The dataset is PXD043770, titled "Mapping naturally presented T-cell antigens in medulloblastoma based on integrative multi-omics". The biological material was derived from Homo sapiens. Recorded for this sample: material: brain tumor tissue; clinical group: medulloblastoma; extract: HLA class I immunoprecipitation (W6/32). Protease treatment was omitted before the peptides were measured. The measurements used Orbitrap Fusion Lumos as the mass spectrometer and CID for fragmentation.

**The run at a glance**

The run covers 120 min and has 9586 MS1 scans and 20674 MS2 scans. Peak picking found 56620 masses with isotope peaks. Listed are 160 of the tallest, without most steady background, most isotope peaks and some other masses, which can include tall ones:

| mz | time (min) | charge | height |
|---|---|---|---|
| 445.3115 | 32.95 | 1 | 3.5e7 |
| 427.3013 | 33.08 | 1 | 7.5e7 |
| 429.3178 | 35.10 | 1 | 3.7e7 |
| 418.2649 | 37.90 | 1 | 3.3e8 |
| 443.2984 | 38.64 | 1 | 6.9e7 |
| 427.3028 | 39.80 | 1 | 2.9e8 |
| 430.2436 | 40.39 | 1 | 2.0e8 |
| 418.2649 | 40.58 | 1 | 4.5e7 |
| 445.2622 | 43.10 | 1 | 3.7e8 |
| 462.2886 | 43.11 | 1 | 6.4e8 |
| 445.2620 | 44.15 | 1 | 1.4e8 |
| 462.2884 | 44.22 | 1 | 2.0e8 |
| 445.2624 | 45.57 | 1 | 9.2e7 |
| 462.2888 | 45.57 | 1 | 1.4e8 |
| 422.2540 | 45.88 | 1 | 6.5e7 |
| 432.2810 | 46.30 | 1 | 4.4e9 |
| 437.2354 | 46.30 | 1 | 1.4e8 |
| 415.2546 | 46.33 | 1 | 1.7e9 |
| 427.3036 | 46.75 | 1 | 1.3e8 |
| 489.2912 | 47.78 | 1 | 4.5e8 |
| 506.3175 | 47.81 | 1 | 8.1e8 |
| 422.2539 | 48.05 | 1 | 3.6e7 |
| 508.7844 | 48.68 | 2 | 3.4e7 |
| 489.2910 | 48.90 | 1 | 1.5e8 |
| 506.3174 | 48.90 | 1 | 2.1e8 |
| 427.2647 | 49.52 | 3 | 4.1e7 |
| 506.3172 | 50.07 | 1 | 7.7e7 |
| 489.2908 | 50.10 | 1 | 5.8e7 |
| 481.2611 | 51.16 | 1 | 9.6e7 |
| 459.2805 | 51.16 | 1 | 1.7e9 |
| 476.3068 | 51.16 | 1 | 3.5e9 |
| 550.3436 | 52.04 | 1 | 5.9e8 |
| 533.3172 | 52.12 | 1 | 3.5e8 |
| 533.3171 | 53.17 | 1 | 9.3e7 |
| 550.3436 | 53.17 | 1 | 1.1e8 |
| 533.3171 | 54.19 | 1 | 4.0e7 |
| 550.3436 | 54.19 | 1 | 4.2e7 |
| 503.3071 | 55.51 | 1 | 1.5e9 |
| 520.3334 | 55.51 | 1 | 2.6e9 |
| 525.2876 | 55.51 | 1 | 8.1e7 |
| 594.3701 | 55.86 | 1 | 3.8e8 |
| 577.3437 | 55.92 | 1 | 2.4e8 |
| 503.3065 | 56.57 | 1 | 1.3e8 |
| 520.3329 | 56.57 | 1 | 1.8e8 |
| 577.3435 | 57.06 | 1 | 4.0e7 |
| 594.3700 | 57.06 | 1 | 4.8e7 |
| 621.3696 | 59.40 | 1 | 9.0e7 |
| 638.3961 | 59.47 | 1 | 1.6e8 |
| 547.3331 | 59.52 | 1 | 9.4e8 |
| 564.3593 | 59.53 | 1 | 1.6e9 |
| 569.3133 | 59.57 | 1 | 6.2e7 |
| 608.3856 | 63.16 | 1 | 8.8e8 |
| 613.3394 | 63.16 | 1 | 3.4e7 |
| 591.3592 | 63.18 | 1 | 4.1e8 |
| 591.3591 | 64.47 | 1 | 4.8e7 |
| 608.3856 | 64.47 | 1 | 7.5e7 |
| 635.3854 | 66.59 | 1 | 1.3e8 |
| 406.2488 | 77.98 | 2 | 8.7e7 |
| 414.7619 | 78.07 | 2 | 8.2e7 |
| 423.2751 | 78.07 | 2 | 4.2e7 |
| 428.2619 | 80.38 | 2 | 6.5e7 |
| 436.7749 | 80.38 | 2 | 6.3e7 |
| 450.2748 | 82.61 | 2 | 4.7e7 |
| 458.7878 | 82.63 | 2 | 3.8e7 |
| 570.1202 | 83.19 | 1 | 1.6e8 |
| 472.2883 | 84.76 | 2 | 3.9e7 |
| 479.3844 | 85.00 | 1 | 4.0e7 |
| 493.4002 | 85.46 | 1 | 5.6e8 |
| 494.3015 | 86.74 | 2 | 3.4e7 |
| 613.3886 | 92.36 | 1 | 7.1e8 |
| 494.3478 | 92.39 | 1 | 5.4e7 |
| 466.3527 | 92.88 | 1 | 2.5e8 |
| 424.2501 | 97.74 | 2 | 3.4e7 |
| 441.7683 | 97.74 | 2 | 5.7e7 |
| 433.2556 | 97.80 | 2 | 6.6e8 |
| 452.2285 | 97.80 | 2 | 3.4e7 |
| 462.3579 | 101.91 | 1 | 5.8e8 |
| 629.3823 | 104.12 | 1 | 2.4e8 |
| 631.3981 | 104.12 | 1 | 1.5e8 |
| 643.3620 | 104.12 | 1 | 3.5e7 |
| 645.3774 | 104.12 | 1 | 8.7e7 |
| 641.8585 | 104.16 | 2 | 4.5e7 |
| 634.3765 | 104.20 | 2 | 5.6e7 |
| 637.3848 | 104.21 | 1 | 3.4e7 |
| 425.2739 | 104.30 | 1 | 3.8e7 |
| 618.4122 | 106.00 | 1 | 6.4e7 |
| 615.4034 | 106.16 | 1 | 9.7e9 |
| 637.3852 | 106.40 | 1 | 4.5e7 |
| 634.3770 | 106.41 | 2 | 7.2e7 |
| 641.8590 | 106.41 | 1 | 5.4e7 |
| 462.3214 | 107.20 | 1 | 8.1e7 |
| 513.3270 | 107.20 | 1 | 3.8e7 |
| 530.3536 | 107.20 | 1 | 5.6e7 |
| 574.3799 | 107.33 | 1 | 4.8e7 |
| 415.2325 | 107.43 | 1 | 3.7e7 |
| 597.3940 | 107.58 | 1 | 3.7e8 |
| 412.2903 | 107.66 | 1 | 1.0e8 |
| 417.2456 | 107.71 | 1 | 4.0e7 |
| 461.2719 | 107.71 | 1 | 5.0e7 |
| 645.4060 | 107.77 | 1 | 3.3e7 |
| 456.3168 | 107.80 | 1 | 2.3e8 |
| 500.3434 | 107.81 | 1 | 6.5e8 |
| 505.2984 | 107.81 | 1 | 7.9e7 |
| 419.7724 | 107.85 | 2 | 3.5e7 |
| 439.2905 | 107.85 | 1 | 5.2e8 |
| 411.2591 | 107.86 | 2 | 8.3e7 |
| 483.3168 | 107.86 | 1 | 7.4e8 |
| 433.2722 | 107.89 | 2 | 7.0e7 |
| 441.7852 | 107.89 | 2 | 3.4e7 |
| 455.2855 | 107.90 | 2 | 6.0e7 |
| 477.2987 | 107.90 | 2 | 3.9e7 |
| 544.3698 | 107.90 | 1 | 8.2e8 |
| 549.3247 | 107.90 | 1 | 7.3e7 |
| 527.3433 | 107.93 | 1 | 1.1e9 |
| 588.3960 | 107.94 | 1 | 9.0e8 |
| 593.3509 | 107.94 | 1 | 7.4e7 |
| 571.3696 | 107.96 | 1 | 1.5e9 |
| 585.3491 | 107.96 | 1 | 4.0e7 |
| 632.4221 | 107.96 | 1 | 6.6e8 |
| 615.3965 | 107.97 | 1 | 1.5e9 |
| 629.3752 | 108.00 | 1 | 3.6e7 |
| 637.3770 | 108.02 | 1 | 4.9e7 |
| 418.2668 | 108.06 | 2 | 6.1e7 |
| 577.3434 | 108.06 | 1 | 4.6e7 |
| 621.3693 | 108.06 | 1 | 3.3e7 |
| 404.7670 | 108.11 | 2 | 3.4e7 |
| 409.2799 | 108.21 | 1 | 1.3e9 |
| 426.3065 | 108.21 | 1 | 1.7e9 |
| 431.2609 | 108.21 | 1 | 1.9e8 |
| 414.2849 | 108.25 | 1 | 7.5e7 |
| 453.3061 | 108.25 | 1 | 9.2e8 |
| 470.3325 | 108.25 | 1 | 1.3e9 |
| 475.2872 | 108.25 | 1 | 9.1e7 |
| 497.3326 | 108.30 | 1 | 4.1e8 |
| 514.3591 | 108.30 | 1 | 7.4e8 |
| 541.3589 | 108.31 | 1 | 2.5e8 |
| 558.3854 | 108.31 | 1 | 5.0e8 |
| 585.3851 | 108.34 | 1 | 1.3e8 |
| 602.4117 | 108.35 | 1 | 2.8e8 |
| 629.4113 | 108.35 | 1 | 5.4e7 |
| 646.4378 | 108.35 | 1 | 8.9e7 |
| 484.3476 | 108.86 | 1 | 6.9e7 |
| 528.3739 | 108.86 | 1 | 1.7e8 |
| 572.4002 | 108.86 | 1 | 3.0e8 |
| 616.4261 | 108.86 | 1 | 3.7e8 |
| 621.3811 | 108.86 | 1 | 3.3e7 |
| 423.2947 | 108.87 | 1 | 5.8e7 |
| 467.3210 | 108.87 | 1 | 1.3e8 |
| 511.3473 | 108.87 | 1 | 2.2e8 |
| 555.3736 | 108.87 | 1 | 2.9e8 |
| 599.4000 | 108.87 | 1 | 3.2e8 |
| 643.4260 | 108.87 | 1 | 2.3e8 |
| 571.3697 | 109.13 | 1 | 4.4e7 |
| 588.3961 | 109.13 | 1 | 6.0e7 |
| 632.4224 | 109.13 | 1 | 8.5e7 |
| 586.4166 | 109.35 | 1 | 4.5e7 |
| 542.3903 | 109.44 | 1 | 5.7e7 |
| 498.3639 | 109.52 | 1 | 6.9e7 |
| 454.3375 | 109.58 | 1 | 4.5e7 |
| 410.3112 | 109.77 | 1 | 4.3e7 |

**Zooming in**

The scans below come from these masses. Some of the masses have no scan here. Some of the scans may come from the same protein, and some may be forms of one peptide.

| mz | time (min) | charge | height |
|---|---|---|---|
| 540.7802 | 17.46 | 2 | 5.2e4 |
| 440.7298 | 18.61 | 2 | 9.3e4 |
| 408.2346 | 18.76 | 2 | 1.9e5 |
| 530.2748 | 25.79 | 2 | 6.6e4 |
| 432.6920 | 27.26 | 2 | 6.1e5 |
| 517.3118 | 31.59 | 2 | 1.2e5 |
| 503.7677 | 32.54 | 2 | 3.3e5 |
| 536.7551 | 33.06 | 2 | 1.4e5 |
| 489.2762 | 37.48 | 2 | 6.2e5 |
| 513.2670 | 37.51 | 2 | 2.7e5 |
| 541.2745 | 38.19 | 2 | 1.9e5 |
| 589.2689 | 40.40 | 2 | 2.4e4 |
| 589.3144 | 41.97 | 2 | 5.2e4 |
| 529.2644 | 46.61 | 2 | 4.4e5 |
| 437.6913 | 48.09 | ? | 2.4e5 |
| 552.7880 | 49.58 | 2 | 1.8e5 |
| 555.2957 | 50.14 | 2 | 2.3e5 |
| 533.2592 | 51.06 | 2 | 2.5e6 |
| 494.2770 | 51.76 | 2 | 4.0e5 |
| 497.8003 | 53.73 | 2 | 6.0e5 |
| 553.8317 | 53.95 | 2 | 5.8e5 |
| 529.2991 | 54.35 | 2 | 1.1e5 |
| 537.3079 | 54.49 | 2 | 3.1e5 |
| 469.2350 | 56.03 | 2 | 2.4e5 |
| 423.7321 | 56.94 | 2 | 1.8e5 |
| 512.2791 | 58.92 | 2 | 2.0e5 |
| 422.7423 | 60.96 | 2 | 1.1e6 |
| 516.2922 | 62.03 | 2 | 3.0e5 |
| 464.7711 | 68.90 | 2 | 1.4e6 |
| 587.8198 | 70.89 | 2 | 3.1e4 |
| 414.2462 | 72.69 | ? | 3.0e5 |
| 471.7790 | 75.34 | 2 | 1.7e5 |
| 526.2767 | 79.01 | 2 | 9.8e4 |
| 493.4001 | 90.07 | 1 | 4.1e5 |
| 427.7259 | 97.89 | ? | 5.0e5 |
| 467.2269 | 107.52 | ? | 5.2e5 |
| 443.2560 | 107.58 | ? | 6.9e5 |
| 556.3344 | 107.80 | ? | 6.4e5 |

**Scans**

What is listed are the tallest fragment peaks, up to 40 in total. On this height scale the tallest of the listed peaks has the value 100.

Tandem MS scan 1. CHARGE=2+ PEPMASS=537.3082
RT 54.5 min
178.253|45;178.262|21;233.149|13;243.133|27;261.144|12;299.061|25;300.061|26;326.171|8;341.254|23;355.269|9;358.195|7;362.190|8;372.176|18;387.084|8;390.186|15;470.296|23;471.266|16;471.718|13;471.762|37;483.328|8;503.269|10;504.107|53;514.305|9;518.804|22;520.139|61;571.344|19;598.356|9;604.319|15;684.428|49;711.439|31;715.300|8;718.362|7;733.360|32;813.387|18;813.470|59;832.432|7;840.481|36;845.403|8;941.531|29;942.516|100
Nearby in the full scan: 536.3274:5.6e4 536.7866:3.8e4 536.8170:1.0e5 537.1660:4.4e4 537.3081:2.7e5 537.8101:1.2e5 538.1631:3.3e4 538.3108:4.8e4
Fragment annotation: 261.144 y_2 +EL | 390.186 y_3 +E | 503.269 y_4 +I | 604.319 y_5 +T | 733.360 y_6 +E | 832.432 y_7 +V | 341.254 b_3 +KIV | 470.296 b_4 +E | 571.344 b_5 +T | 684.428 b_6 +I | 813.470 b_7 +E | 942.516 b_8 +E | 471.762 b_8^2+ | 243.133 y_2-18 | 372.176 y_3-18
Sequence: KIVETIEEL, 99%
From: Zinc finger MYM-type protein 3 (ZMYM3, Q14202)
Likely interfering peptide: KIIQDIETI/2 at m/z 536.82, with 233.149 y_2 | 355.269 b_3 | 362.190 y_3 | 483.328 b_4 | 598.356 b_5 | 711.439 b_6 | 718.362 y_6 | 840.481 b_7 | 941.531 b_8

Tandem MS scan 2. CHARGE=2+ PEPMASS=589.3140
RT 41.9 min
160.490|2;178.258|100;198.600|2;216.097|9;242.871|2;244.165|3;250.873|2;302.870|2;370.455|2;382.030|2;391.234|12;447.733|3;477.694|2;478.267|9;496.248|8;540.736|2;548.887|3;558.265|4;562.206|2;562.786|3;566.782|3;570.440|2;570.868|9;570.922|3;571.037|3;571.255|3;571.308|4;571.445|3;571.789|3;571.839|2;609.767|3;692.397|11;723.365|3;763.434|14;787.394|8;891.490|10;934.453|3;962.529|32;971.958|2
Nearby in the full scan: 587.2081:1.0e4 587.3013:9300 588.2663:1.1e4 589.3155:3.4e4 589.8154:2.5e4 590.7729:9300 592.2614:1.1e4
Fragment annotation: 244.165 y_2 +PK | 391.234 y_3 +F | 478.267 y_4 +S | 692.397 y_6 +TI | 763.434 y_7 +A | 891.490 y_8 +Q | 962.529 y_9 +A | 216.097 b_2 +SQ | 787.394 b_8 | 934.453 b_9 +F
Sequence: SQAQATISFPK, 99%
From: Cell division control protein 6 homolog (CDC6, Q99741)

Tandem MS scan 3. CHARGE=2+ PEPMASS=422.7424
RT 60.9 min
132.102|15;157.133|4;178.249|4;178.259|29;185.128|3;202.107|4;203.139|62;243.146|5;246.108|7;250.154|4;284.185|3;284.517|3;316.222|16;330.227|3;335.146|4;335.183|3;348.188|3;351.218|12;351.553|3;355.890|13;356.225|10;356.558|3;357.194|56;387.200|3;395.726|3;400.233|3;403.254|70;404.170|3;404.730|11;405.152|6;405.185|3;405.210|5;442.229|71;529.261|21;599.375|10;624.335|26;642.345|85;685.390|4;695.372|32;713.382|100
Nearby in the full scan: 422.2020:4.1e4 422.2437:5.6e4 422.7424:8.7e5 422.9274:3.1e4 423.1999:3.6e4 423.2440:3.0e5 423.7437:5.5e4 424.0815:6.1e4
Fragment annotation: 132.102 y_1 +L | 203.139 y_2 +A | 316.222 y_3 +I | 403.254 y_4 +S | 599.375 y_6 +PV | 246.108 b_3 +TGS | 442.229 b_5 +PV | 529.261 b_6 +S | 642.345 b_7 +I | 713.382 b_8 +A | 185.128 y_2-18 | 624.335 b_7-18 | 695.372 b_8-18 | 685.390 a_8
Sequence: TGSPVSIAL, 99%
From: Poly(rC)-binding protein 4 (PCBP4, P57723)

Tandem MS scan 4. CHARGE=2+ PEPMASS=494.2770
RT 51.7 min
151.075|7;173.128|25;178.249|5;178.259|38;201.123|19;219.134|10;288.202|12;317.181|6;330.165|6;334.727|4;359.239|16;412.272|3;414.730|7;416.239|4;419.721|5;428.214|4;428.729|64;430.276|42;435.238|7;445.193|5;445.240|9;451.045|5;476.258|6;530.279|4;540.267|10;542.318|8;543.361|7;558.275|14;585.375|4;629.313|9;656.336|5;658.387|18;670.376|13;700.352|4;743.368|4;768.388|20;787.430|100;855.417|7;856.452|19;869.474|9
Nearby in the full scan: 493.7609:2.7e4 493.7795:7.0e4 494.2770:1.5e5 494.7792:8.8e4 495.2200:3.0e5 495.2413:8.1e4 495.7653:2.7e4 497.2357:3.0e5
Fragment annotation: 288.202 y_2 +RL | 359.239 y_3 +A | 430.276 y_4 +A | 543.361 y_5 +I | 658.387 y_6 +D | 787.430 y_7 +E | 201.123 b_2 +TV | 330.165 b_3 +E | 445.193 b_4 +D | 558.275 b_5 +I | 629.313 b_6 +A | 700.352 b_7 +A | 856.452 b_8 +R | 428.729 b_8^2+ | 869.474 y_8-17 | 435.238 y_8-17^2+ | 540.267 b_5-18 | 419.721 b_8-18^2+ | 173.128 a_2 | 530.279 a_5
Sequence: TVEDIAARL, 99%
From: Sodium/potassium-transporting ATPase subunit alpha-1 (ATP1A1, P05023) (or a close relative)

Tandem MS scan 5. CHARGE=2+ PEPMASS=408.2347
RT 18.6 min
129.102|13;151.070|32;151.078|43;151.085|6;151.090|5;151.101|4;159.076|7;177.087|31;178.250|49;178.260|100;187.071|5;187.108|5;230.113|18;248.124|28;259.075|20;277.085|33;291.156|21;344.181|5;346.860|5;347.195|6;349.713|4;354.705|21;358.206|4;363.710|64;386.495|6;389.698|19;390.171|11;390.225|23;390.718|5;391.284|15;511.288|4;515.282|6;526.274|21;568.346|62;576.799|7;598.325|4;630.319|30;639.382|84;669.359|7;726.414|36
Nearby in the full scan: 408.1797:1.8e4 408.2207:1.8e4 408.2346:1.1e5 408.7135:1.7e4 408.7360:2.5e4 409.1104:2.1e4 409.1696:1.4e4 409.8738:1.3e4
Fragment annotation: 177.087 y_2 +SA | 248.124 y_3 +A | 515.282 y_6 +GPI | 358.206 b_4 | 568.346 b_6 +PI | 639.382 b_7 +A | 726.414 b_8 +S | 363.710 b_8^2+ | 159.076 y_2-18 | 230.113 y_3-18 | 669.359 y_8-18 | 354.705 b_8-18^2+
Sequence: KTAGPIASA, 99%
From: Microtubule-associated protein 4 (MAP4, P27816)

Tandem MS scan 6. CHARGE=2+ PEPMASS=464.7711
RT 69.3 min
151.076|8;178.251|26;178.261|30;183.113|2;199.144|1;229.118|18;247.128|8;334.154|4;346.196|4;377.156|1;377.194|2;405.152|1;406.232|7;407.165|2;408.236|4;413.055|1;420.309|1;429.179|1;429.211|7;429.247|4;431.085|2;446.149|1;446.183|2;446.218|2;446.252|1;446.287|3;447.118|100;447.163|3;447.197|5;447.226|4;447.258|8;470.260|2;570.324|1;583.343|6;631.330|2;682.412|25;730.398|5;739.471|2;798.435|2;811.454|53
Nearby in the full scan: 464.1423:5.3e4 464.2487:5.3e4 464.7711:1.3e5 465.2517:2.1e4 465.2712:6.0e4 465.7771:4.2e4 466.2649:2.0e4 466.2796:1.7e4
Fragment annotation: 247.128 y_2 +EV | 346.196 y_3 +V | 631.330 y_6 +GDL | 730.398 y_7 +V | 199.144 b_2 +VV | 470.260 b_5 +VGD | 583.343 b_6 +L | 682.412 b_7 +V | 811.454 b_8 +E | 229.118 y_2-18
Sequence: VVVGDLVEV, 99%
From: Sodium/potassium-transporting ATPase subunit alpha-1 (ATP1A1, P05023) (or a close relative)

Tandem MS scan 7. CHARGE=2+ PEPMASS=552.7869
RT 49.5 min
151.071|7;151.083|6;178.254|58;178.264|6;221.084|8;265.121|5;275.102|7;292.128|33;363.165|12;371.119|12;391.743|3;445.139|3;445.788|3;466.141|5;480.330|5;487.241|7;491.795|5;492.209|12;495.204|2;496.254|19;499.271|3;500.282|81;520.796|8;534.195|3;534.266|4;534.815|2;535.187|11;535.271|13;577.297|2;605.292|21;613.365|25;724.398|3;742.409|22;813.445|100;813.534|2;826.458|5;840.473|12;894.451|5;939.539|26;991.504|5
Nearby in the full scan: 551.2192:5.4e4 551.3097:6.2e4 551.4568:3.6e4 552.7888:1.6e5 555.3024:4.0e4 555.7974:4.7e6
Fragment annotation: 500.282 y_4 | 613.365 y_5 +I | 742.409 y_6 +E | 813.445 y_7 +A | 292.128 b_2 +YQ | 363.165 b_3 +A | 492.209 b_4 +E | 605.292 b_5 +I | 487.241 b_8^2+ +PDR | 724.398 y_6-18 | 275.102 b_2-17 | 577.297 a_5
Sequence: YQAEIPDRL, 99%
From: Metastasis-associated protein MTA2 (MTA2, O94776)

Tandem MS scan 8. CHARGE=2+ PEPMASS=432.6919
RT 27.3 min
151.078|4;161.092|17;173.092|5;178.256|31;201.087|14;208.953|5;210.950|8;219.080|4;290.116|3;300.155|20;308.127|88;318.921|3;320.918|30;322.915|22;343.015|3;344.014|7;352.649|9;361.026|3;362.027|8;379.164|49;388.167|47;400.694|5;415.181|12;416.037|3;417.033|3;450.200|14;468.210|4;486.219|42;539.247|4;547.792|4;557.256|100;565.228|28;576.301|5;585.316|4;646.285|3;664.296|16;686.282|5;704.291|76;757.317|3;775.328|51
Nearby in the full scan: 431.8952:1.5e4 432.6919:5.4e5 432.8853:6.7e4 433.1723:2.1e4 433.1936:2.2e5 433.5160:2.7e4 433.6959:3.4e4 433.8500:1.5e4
Fragment annotation: 161.092 y_2 +AA | 308.127 y_3 +M(ox) | 379.164 y_4 +A | 450.200 y_5 +A | 565.228 y_6 +D | 664.296 y_7 +V | 201.087 b_2 +AE | 300.155 b_3 +V | 415.181 b_4 +D | 486.219 b_5 +A | 557.256 b_6 +A | 704.291 b_7 +M(ox) | 775.328 b_8 +A | 290.116 y_3-18 | 646.285 y_7-18 | 468.210 b_5-18 | 539.247 b_6-18 | 686.282 b_7-18 | 757.317 b_8-18 | 173.092 a_2 | 400.694 precursor-64^2+ | 219.080 internal-AM(ox)
Sequence: AEVDAAM(ox)AA, 99%
From: Heterogeneous nuclear ribonucleoproteins A2/B1 (HNRNPA2B1, P22626)

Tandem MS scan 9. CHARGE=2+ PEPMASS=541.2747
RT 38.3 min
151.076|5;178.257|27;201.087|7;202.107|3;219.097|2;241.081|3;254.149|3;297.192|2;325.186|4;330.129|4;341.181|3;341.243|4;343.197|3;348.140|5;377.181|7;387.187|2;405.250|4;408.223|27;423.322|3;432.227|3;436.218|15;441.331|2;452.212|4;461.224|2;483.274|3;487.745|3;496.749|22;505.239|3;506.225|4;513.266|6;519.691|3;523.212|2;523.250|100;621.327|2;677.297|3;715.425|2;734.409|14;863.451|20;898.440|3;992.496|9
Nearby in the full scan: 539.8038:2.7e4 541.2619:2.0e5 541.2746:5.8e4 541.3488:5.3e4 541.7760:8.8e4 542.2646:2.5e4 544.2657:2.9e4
Fragment annotation: 219.097 y_2 +EA | 348.140 y_3 +E | 461.224 y_4 +I | 677.297 y_6 +ES | 405.250 b_3 +KIY | 621.327 b_5 +ES | 734.409 b_6 +I | 863.451 b_7 +E | 432.227 b_7^2+ | 992.496 b_8 +E | 496.749 b_8^2+ | 201.087 y_2-18 | 330.129 y_3-18 | 487.745 b_8-18^2+
Sequence: KIYESIEEA, 99%
From: Rho-associated protein kinase 2 (ROCK2, O75116)

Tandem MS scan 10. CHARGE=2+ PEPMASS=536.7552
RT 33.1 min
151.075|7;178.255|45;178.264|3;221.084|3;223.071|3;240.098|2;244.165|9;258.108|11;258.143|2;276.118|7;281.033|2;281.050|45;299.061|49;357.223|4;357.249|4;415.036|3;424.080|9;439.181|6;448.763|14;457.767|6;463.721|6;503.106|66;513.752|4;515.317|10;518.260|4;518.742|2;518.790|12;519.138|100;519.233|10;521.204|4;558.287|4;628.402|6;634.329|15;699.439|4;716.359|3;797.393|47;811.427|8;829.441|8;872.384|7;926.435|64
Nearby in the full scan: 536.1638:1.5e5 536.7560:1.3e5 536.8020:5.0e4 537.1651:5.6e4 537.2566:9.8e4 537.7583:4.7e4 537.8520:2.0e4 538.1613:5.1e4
Fragment annotation: 276.118 y_2 +EQ | 439.181 y_3 +Y | 872.384 y_6 +RNY | 357.223 b_3 +SLR | 634.329 b_5 +NY | 797.393 b_6 +Y | 926.435 b_7 +E | 463.721 b_7^2+ | 258.108 y_2-18
Sequence: SLRNYYEQ, 98%
From: Heterogeneous nuclear ribonucleoproteins A2/B1 (HNRNPA2B1, P22626)

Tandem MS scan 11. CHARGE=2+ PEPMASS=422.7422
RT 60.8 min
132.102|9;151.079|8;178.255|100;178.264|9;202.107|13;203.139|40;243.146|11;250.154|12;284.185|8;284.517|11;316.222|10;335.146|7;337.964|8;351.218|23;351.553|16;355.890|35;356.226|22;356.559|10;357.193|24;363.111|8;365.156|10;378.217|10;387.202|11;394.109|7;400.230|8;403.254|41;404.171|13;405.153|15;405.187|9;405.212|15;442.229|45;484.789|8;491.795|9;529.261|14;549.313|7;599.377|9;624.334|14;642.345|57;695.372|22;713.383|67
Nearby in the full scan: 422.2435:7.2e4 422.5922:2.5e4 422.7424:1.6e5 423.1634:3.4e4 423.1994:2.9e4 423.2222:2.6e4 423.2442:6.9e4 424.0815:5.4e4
Same precursor as scan 3 and at about the same time. The peaks in common include scan 3's b_6, b_7, b_8, y_1, y_2, y_3, y_4 and y_6.
Fragment annotation: 132.102 y_1 +L | 203.139 y_2 +A | 316.222 y_3 +I | 403.254 y_4 +S | 599.377 y_6 +PV | 442.229 b_5 | 529.261 b_6 +S | 642.345 b_7 +I | 713.383 b_8 +A | 624.334 b_7-18 | 695.372 b_8-18
Sequence: TGSPVSIAL, 95%
From: Poly(rC)-binding protein 4 (PCBP4, P57723)

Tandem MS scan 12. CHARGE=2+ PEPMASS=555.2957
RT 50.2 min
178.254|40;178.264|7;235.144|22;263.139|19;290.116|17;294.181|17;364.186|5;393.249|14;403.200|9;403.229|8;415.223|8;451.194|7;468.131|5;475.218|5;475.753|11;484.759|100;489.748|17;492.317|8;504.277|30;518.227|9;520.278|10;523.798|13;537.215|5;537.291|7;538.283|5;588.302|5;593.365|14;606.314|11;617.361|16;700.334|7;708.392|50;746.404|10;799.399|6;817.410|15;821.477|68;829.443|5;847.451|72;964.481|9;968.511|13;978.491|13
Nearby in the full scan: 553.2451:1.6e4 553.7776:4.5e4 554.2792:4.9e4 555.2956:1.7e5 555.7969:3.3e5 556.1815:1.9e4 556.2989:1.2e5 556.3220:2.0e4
Fragment annotation: 403.229 y_3 +DRI | 504.277 y_4 +T | 617.361 y_5 +L | 746.404 y_6 +E | 847.451 y_7 +T | 263.139 b_2 +YV | 364.186 b_3 +T | 606.314 b_5 +EL | 978.491 b_8 +TDR | 489.748 b_8^2+ | 829.443 y_7-18 | 415.223 y_7-18^2+ | 475.218 b_4-18 | 588.302 b_5-18 | 235.144 a_2
Sequence: YVTELTDRI, 99%
From: Guanylate-binding protein 2 (GBP2, P32456)
Likely interfering peptide: AAM(ox)LDTVVFK/2 at m/z 555.80, with 290.116 b_3 | 294.181 y_2 | 393.249 y_3 | 403.200 b_4 | 492.317 y_4 | 518.227 b_5 | 593.365 y_5 | 708.392 y_6 | 817.410 b_8 | 821.477 y_7 | 964.481 b_9 | 968.511 y_8

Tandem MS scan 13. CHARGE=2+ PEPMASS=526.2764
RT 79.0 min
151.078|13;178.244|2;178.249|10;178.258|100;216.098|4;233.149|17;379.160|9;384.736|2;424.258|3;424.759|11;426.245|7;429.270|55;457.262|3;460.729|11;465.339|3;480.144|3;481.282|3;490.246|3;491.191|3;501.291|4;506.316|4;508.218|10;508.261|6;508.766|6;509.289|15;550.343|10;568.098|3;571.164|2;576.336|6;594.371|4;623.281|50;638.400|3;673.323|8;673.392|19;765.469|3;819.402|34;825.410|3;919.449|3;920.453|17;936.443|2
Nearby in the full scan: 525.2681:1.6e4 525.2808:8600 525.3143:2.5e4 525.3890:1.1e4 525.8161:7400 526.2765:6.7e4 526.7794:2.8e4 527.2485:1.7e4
Fragment annotation: 233.149 y_2 +TL | 429.270 y_4 +PV | 576.336 y_5 +F | 673.392 y_6 +P | 216.098 b_2 +SQ | 379.160 b_3 +Y | 623.281 b_5 +PF | 819.402 b_7 +PV | 920.453 b_8 +T
Sequence: SQYPFPVTL, 99%
From: Rab GTPase-activating protein 1-like (RABGAP1L, Q5R372)

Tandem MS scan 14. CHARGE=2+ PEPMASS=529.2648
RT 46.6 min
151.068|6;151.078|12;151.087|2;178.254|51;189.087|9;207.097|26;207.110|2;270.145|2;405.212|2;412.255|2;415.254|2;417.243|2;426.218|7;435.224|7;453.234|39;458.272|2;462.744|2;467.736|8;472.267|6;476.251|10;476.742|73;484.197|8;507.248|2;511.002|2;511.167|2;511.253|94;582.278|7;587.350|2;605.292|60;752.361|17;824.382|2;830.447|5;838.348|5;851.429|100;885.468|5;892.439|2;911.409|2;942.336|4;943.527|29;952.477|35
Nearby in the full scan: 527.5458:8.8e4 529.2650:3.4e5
Fragment annotation: 207.097 y_2 +TS | 453.234 y_4 +FV | 582.278 y_5 +E | 405.212 b_3 +KEF | 476.251 b_4 +A | 605.292 b_5 +E | 752.361 b_6 +F | 851.429 b_7 +V | 426.218 b_7^2+ | 952.477 b_8 +T | 476.742 b_8^2+ | 189.087 y_2-18 | 435.224 y_4-18 | 911.409 y_8-18 | 467.736 b_8-18^2+
Sequence: KEFAEFVTS, 99%
From: Ras GTPase-activating protein nGAP (RASAL2, Q9UJF2)

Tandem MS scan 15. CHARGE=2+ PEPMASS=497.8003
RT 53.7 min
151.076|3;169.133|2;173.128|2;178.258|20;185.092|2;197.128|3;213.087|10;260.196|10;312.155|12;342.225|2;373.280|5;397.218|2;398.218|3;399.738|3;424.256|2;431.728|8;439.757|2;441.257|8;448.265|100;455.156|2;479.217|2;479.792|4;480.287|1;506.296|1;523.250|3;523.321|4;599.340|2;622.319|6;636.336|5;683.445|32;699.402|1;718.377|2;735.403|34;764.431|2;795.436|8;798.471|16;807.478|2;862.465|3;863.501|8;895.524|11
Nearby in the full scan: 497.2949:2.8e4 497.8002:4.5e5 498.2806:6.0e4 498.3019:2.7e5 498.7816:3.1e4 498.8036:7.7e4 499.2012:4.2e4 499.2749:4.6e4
Fragment annotation: 260.196 y_2 +KL | 373.280 y_3 +I | 683.445 y_6 +PNV | 342.225 y_6^2+ | 798.471 y_7 +D | 399.738 y_7^2+ | 895.524 y_8 +P | 448.265 y_8^2+ | 197.128 b_2 +VP | 312.155 b_3 +D | 523.250 b_5 +PN | 622.319 b_6 +V | 735.403 b_7 +I | 863.501 b_8 +K | 718.377 b_7-17 | 169.133 a_2 | 185.092 internal-PD-28 | 213.087 internal-PD | 424.256 internal-PNVI | 636.336 internal-PDPNVI
Sequence: VPDPNVIKL, 99%
From: ATP-dependent RNA helicase DDX19A (DDX19A, Q9NUU7) (or a close relative)

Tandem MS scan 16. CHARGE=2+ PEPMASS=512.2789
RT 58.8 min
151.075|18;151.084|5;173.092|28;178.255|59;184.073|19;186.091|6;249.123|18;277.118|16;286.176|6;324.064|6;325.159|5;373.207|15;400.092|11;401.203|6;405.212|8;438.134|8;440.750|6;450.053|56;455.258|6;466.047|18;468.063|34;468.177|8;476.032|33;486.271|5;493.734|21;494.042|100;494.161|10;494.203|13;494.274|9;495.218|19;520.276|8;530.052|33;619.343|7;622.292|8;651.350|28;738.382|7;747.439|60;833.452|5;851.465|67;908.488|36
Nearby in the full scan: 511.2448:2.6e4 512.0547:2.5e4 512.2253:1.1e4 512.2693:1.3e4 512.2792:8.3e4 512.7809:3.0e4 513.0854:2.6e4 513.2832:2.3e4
Fragment annotation: 173.092 y_2 +GP | 286.176 y_3 +I | 373.207 y_4 +S | 520.276 y_5 +F | 619.343 y_6 +V | 747.439 y_7 +K | 277.118 b_2 +FE | 405.212 b_3 +K | 651.350 b_5 +VF | 738.382 b_6 +S | 851.465 b_7 +I | 908.488 b_8 +G | 486.271 b_4-18 | 833.452 b_7-18 | 249.123 a_2
Sequence: FEKVFSIGP, 99%
From: Aspartate--tRNA ligase, cytoplasmic (DARS1, P14868)

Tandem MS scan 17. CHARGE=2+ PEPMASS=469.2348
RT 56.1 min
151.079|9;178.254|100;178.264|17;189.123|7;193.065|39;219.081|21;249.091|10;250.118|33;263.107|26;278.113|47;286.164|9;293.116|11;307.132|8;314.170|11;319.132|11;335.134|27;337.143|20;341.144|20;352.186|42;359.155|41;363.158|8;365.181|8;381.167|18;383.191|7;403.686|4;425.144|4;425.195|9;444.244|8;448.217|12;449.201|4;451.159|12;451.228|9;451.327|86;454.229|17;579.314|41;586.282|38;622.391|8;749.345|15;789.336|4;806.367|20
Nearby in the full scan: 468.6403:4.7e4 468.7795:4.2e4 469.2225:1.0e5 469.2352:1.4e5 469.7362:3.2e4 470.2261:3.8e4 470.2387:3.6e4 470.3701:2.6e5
Fragment annotation: 189.123 y_2 +GL | 352.186 y_3 +Y | 579.314 y_5 +LN | 359.155 b_4 | 586.282 b_6 +LN | 749.345 b_7 +Y | 806.367 b_8 +G | 448.217 y_4-18 | 449.201 y_4-17 | 341.144 b_4-18 | 454.229 b_5-18 | 789.336 b_8-17 | 314.170 internal-AEL | 335.134 internal-NYG
Sequence: SAAELNYGL, 85%; else another sequence or form, 15%
From: Zinc finger MYM-type protein 3 (ZMYM3, Q14202)

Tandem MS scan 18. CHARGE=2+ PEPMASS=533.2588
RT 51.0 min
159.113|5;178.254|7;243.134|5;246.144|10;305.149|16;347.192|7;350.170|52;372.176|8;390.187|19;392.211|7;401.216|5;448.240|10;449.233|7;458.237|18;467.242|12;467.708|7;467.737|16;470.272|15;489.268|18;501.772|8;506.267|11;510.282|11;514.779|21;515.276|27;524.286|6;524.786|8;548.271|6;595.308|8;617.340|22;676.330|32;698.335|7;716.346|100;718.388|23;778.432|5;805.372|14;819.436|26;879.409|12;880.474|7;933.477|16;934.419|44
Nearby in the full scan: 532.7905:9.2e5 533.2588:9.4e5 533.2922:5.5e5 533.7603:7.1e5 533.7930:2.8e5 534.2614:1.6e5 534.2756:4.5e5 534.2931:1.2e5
Fragment annotation: 390.187 y_3 +EEL | 716.346 y_6 +PTQ | 879.409 y_7 +Y | 350.170 b_3 +SVY | 548.271 b_5 +PT | 676.330 b_6 +Q | 805.372 b_7 +E | 934.419 b_8 +E | 243.134 y_2-18 | 372.176 y_3-18 | 698.335 y_6-18 | 159.113 a_2
Sequence: SVYPTQEEL, 99%
From: Interleukin enhancer-binding factor 3 (ILF3, Q12906)
Likely interfering peptide: RIAEFTTNL/2 at m/z 532.79, with 246.144 y_2 | 347.192 y_3 | 448.240 y_4 | 470.272 b_4 | 595.308 y_5 | 617.340 b_5 | 718.388 b_6 | 819.436 b_7 | 933.477 b_8

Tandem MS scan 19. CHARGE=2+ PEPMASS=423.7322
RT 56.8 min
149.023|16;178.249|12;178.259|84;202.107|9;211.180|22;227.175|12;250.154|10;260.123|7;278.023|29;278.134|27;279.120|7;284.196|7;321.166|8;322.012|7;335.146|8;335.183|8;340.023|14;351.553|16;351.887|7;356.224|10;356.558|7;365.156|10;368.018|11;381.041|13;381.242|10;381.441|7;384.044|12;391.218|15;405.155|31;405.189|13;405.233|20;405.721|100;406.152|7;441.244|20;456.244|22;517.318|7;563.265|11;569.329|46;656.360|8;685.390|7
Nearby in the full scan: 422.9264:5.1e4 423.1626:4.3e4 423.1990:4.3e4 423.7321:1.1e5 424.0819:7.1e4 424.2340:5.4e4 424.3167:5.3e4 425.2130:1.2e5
Fragment annotation: 278.134 y_3 +STA | 391.218 y_4 +I | 563.265 y_6 +GD | 284.196 b_3 +GII | 456.244 b_5 +GD | 569.329 b_6 +I | 656.360 b_7 +S | 260.123 y_3-18
Sequence: GIIGDISTA, 95%
From: Dynamin-3 (DNM3, Q9UQ16)

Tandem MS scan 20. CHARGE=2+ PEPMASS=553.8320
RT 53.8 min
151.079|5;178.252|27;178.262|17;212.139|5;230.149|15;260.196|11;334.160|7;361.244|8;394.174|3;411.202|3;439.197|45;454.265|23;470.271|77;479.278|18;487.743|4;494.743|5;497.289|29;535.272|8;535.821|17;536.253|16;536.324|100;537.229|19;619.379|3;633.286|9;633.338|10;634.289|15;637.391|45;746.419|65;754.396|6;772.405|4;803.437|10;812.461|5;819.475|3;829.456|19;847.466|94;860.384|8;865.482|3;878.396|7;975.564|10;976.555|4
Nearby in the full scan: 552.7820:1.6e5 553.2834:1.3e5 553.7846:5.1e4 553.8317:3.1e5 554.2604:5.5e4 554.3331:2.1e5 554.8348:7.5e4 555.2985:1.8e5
Fragment annotation: 260.196 y_2 +KL | 361.244 y_3 +T | 637.391 y_5 +YL | 470.271 b_4 | 633.338 b_5 +Y | 746.419 b_6 +L | 847.466 b_7 +T | 975.564 b_8 +K | 619.379 y_5-18 | 829.456 b_7-18 | 479.278 b_8-18^2+ | 819.475 a_7 | 212.139 internal-TK-18 | 230.149 internal-TK
Sequence: RVVDYLTKL, 99%
From: 5'-nucleotidase domain-containing protein 1 (NT5DC1, Q5TFE4)

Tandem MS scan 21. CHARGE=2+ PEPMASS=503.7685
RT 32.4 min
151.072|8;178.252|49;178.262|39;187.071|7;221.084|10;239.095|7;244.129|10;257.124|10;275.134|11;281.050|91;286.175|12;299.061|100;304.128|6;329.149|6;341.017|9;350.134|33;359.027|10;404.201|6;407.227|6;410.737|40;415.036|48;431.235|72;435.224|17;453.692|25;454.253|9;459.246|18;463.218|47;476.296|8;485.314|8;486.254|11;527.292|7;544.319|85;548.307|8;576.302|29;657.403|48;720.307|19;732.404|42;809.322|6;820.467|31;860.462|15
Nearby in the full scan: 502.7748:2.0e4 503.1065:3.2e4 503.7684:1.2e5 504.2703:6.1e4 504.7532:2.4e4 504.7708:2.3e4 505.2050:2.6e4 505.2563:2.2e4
Fragment annotation: 275.134 y_3 +QGA | 431.235 y_4 +R | 544.319 y_5 +I | 657.403 y_6 +I | 820.467 y_7 +Y | 410.737 y_7^2+ | 187.071 b_2 +GE | 350.134 b_3 +Y | 463.218 b_4 +I | 576.302 b_5 +I | 732.404 b_6 +R | 860.462 b_7 +Q | 459.246 b_8^2+ +G | 257.124 y_3-18 | 527.292 y_5-17 | 435.224 a_4 | 548.307 a_5
Sequence: GEYIIRQGA, 99%
From: cGMP-dependent protein kinase 1 (PRKG1, Q13976)

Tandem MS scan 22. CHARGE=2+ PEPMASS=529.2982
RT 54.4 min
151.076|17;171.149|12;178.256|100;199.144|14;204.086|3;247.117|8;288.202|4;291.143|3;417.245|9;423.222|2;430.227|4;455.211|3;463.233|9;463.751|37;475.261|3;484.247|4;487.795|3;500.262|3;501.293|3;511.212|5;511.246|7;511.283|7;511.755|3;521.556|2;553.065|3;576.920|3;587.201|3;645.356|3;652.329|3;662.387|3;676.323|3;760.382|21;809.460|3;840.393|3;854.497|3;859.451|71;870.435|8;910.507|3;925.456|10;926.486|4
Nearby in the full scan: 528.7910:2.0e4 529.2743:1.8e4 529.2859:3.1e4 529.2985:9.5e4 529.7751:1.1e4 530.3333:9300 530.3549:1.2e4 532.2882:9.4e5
Fragment annotation: 288.202 y_2 +RL | 417.245 y_3 +E | 645.356 y_5 +DI | 760.382 y_6 +D | 859.451 y_7 +V | 430.227 y_7^2+ | 199.144 b_2 +VV | 926.486 b_8 | 463.751 b_8^2+ | 171.149 a_2
Sequence: VVVDDIERL, 99%
From: Vesicle-fusing ATPase (NSF, P46459)

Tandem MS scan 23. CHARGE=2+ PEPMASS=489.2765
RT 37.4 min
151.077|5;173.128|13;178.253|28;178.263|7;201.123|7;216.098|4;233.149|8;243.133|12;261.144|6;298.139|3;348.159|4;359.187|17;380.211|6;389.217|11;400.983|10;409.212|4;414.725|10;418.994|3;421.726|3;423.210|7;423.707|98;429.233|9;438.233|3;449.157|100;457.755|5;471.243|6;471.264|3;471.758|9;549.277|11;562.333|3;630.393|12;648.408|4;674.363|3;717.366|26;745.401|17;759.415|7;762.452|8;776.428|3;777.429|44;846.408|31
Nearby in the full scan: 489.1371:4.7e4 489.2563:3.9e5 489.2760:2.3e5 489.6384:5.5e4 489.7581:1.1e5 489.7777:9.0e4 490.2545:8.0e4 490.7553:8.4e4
Fragment annotation: 233.149 y_2 +TL | 630.393 y_6 | 777.429 y_7 +M(ox) | 389.217 y_7^2+ | 201.123 b_2 +TV | 348.159 b_3 +M(ox) | 674.363 b_6 +GRI | 745.401 b_7 +A | 759.415 y_7-18 | 380.211 y_7-18^2+ | 414.725 b_8-18^2+ | 173.128 a_2
Sequence: TVM(ox)GRIATL, 99%
From: Sodium/potassium-transporting ATPase subunit alpha-1 (ATP1A1, P05023) (or a close relative)

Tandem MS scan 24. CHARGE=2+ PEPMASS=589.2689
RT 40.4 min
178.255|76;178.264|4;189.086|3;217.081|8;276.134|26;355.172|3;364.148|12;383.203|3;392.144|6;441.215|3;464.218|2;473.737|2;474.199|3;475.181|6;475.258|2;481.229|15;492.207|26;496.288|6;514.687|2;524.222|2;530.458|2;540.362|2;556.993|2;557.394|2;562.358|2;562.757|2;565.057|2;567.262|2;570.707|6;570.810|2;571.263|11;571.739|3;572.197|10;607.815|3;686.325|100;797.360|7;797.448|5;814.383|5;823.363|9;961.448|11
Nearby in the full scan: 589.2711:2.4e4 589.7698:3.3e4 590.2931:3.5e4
Fragment annotation: 355.172 y_3 +HQA | 686.325 y_6 +PSF | 814.383 y_7 +Q | 961.448 y_8 +F | 481.229 y_8^2+ | 217.081 b_2 +SE | 364.148 b_3 +F | 492.207 b_4 +Q | 823.363 b_7 +PSF | 571.263 y_5-18 | 797.360 y_7-17 | 474.199 b_4-18 | 475.181 b_4-17 | 189.086 a_2 | 276.134 internal-FQ
Sequence: SEFQPSFHQA, 90%
From: CREB-regulated transcription coactivator 3 (CRTC3, Q6UUV7)

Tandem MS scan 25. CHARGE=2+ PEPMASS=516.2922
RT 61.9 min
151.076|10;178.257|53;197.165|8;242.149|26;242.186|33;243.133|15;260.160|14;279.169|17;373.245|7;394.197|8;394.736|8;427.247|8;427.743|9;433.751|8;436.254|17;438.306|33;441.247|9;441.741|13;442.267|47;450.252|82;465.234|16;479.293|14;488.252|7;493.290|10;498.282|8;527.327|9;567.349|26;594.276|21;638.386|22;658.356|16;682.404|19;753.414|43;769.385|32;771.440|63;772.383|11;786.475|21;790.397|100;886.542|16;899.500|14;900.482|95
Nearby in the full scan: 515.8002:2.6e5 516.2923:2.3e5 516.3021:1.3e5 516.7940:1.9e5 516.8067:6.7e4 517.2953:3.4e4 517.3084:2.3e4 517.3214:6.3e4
Fragment annotation: 279.169 y_2 +FL | 394.197 y_3 +D | 465.234 y_4 +A | 594.276 y_5 +E | 790.397 y_7 +PV | 242.186 b_2 +KI | 438.306 b_4 +PV | 567.349 b_5 +E | 638.386 b_6 +A | 753.414 b_7 +D | 900.482 b_8 +F | 772.383 y_7-18 | 441.741 b_8-18^2+
Sequence: KIPVEADFL, 99%
From: Caspase-7 (CASP7, P55210) (or a close relative)

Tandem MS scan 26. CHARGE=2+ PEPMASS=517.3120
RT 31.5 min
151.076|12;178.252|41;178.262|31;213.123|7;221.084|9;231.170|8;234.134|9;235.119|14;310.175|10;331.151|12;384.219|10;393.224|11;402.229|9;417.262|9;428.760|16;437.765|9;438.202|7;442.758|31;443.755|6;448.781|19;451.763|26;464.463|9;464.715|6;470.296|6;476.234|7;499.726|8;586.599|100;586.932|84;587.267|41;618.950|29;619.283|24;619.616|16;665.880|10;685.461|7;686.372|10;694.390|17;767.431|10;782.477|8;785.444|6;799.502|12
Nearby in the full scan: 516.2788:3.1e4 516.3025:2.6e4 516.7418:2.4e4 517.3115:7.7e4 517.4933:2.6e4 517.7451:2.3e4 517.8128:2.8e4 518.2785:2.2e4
Fragment annotation: 231.170 y_2 +VL | 685.461 y_6 | 799.502 y_7 +N | 448.781 y_8^2+ +P | 235.119 b_2 +HP | 402.229 b_7^2+ | 451.763 b_8^2+ +V | 782.477 y_7-17 | 331.151 b_3-18 | 686.372 b_6-18 | 785.444 b_7-18 | 393.224 b_7-18^2+ | 442.758 b_8-18^2+
Sequence: HPNVQKVVL, 99%
From: Utrophin (UTRN, P46939)

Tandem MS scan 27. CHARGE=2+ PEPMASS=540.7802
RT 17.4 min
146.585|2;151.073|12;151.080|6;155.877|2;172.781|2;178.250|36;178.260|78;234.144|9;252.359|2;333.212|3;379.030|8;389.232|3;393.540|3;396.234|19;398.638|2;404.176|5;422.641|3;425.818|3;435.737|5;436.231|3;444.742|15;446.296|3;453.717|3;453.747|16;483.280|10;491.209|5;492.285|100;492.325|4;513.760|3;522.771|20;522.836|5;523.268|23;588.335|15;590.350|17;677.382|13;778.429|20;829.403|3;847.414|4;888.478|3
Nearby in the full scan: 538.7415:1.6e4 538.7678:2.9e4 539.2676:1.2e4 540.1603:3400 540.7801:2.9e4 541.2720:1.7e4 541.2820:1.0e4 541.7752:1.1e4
Fragment annotation: 234.144 y_2 +SK | 333.212 y_3 +V | 446.296 y_4 +L | 590.350 y_6 +GS | 677.382 y_7 +S | 778.429 y_8 +T | 453.747 y_9^2+ +Q | 404.176 b_4 | 491.209 b_5 +S | 847.414 b_9 | 888.478 y_9-18 | 444.742 y_9-18^2+ | 829.403 b_9-18
Sequence: SSQTSGSLVSK, 99%
From: CDKN2A-interacting protein (CDKN2AIP, Q9NXV6)

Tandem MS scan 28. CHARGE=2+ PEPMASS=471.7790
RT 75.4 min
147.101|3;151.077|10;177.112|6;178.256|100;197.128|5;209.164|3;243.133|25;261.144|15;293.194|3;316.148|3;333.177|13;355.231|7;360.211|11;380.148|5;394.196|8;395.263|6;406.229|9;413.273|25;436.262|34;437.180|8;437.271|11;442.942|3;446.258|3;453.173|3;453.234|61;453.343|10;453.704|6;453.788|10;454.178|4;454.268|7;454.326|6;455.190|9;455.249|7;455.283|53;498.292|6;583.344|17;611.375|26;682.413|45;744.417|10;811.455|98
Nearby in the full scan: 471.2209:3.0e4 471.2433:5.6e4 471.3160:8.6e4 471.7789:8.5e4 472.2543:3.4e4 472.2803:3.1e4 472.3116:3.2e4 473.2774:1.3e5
Fragment annotation: 261.144 y_2 +EI | 360.211 y_3 +V | 744.417 y_7 | 355.231 b_4 | 583.344 b_6 +DL | 682.413 b_7 +V | 811.455 b_8 +E | 243.133 y_2-18 | 455.283 y_4-18
Sequence: VVVGDLVEI, 99%
From: Sodium/potassium-transporting ATPase subunit alpha-3 (ATP1A3, P13637)

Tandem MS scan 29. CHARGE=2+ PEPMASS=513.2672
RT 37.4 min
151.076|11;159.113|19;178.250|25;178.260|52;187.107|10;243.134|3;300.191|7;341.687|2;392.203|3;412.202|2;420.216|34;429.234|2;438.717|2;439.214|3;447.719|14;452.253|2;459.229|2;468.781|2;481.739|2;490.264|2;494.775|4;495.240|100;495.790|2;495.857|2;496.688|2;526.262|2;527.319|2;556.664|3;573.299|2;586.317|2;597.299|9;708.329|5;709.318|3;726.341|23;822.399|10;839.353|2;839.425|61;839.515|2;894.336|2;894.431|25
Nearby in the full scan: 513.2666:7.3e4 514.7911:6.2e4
Fragment annotation: 526.262 y_4 | 597.299 y_5 +A | 726.341 y_6 +E | 839.425 y_7 +I | 420.216 y_7^2+ | 187.107 b_2 +SV | 300.191 b_3 +I | 429.234 b_4 +E | 894.431 b_8 | 447.719 b_8^2+ | 243.134 y_2-17 | 708.329 y_6-18 | 709.318 y_6-17 | 822.399 y_7-17 | 438.717 b_8-18^2+ | 159.113 a_2
Sequence: SVIEAHEQL, 99%
From: Intraflagellar transport protein 52 homolog (IFT52, Q9Y366)

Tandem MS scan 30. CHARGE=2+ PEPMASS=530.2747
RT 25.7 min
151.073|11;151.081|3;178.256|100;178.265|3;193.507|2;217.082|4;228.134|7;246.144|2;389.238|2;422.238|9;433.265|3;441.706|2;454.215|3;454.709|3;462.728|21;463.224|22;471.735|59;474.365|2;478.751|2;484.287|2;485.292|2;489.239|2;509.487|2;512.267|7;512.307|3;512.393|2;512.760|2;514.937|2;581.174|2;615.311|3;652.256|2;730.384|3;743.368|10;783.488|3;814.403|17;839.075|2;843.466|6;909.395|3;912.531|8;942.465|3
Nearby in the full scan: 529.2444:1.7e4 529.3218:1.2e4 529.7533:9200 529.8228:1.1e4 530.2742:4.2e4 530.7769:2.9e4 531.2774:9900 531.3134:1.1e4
Fragment annotation: 246.144 y_2 +QV | 730.384 y_6 | 843.466 y_7 +I | 422.238 y_7^2+ | 217.082 b_2 +SE | 615.311 b_5 +IER | 743.368 b_6 +Q | 814.403 b_7 +A | 942.465 b_8 +Q | 471.735 b_8^2+ | 228.134 y_2-18 | 462.728 b_8-18^2+ | 463.224 b_8-17^2+
Sequence: SEIERQAQV, 99%
From: ADP-ribosylation factor GTPase-activating protein 2 (ARFGAP2, Q8N6H7)

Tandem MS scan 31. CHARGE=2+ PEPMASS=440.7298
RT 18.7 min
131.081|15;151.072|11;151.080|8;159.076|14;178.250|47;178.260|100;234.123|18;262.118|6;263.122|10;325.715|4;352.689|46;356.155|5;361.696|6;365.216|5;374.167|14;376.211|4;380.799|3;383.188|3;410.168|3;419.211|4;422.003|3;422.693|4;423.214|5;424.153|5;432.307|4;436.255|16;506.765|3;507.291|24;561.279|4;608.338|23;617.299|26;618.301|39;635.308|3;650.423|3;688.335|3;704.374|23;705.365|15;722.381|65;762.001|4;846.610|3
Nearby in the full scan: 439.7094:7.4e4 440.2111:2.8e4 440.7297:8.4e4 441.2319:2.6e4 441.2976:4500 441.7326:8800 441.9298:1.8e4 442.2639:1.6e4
Fragment annotation: 365.216 y_3 +FAK | 436.255 y_4 +A | 507.291 y_5 +A | 608.338 y_6 +T | 722.381 y_7 +N | 361.696 y_7^2+ | 159.076 b_2 +SA | 374.167 b_4 +NT | 704.374 y_7-18 | 352.689 y_7-18^2+ | 356.155 b_4-18 | 131.081 a_2
Sequence: SANTAAFAK, 99%
From: Sorting nexin-2 (SNX2, O60749)

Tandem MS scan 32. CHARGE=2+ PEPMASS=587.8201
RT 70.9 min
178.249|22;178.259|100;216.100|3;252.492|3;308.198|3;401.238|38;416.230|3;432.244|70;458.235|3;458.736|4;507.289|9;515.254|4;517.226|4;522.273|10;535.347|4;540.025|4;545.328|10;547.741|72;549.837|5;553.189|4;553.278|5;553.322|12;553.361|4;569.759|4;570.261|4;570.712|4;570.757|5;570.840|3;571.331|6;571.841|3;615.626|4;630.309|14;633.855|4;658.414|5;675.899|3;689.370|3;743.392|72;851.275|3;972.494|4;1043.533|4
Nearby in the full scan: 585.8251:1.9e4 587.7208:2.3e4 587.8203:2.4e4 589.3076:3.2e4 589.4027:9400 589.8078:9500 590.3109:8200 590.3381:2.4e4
Fragment annotation: 432.244 y_4 | 545.328 y_5 +I | 658.414 y_6 +L | 216.100 b_2 +SQ | 517.226 b_5 +ATE | 630.309 b_6 +L | 743.392 b_7 +I | 972.494 b_9 +TQ | 1043.533 b_10 +A
Sequence: SQATELITQAL, 99%
From: Sorting nexin-15 (SNX15, Q9NRS6)

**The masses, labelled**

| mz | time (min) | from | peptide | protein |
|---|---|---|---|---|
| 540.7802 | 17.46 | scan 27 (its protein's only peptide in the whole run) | SSQTSGSLVSK | CDKN2AIP (rests on one peptide) |
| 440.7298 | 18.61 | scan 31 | SANTAAFAK | SNX2 |
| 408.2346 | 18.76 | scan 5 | KTAGPIASA | MAP4 |
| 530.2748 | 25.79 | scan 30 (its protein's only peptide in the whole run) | SEIERQAQV | ARFGAP2 (rests on one peptide) |
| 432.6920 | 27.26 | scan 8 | AEVDAAM(ox)AA | HNRNPA2B1 |
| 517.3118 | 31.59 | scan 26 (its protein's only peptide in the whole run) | HPNVQKVVL | UTRN (rests on one peptide) |
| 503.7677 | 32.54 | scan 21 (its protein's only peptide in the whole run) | GEYIIRQGA | PRKG1 (rests on one peptide) |
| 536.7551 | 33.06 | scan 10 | SLRNYYEQ | HNRNPA2B1 |
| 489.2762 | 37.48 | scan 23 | TVM(ox)GRIATL | ATP1A1 (or a close relative) |
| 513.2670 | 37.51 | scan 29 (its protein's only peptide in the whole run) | SVIEAHEQL | IFT52 (rests on one peptide) |
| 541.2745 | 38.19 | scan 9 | KIYESIEEA | ROCK2 |
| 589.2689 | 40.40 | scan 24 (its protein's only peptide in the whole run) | SEFQPSFHQA | CRTC3 (rests on one peptide) |
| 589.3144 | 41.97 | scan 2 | SQAQATISFPK | CDC6 |
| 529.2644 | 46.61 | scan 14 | KEFAEFVTS | RASAL2 |
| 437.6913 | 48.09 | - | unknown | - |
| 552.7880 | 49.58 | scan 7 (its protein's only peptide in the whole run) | YQAEIPDRL | MTA2 (rests on one peptide) |
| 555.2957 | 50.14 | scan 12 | YVTELTDRI | GBP2 |
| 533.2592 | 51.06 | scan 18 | SVYPTQEEL | ILF3 |
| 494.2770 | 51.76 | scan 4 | TVEDIAARL | ATP1A1 (or a close relative) |
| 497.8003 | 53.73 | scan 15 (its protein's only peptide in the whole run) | VPDPNVIKL | DDX19A (or a close relative) (rests on one peptide) |
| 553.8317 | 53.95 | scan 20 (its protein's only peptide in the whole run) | RVVDYLTKL | NT5DC1 (rests on one peptide) |
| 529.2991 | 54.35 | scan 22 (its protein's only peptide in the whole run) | VVVDDIERL | NSF (rests on one peptide) |
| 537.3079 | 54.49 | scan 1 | KIVETIEEL | ZMYM3 |
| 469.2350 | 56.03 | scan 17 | SAAELNYGL | ZMYM3 |
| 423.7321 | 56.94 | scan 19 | GIIGDISTA | DNM3 |
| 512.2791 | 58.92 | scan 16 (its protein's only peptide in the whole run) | FEKVFSIGP | DARS1 (rests on one peptide) |
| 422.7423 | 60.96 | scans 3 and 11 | TGSPVSIAL | PCBP4 |
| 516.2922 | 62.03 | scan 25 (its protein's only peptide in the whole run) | KIPVEADFL | CASP7 (or a close relative) (rests on one peptide) |
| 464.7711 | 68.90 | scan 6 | VVVGDLVEV | ATP1A1 (or a close relative) |
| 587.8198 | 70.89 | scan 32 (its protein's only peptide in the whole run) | SQATELITQAL | SNX15 (rests on one peptide) |
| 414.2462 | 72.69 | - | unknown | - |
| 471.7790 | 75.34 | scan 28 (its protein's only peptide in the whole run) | VVVGDLVEI | ATP1A3 (rests on one peptide) |
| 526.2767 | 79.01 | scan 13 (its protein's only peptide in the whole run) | SQYPFPVTL | RABGAP1L (rests on one peptide) |
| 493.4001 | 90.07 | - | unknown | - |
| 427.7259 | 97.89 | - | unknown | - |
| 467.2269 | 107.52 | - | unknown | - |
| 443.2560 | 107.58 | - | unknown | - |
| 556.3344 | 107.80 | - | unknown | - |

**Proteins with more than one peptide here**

- Scans 1 and 17: 2 peptides of Zinc finger MYM-type protein 3 (ZMYM3, Q14202). These scans cover residues 911-919 and 1107-1115 of its 1370 residues.
- Scans 4, 6 and 23: 3 peptides of Sodium/potassium-transporting ATPase subunit alpha-1 (ATP1A1, P05023). These scans cover residues 185-193, 265-273 and 640-648 of its 1023 residues. Each could also come from a close relative.
- Scans 8 and 10: 2 peptides of Heterogeneous nuclear ribonucleoproteins A2/B1 (HNRNPA2B1, P22626). These scans cover residues 36-43 and 73-81 of its 353 residues.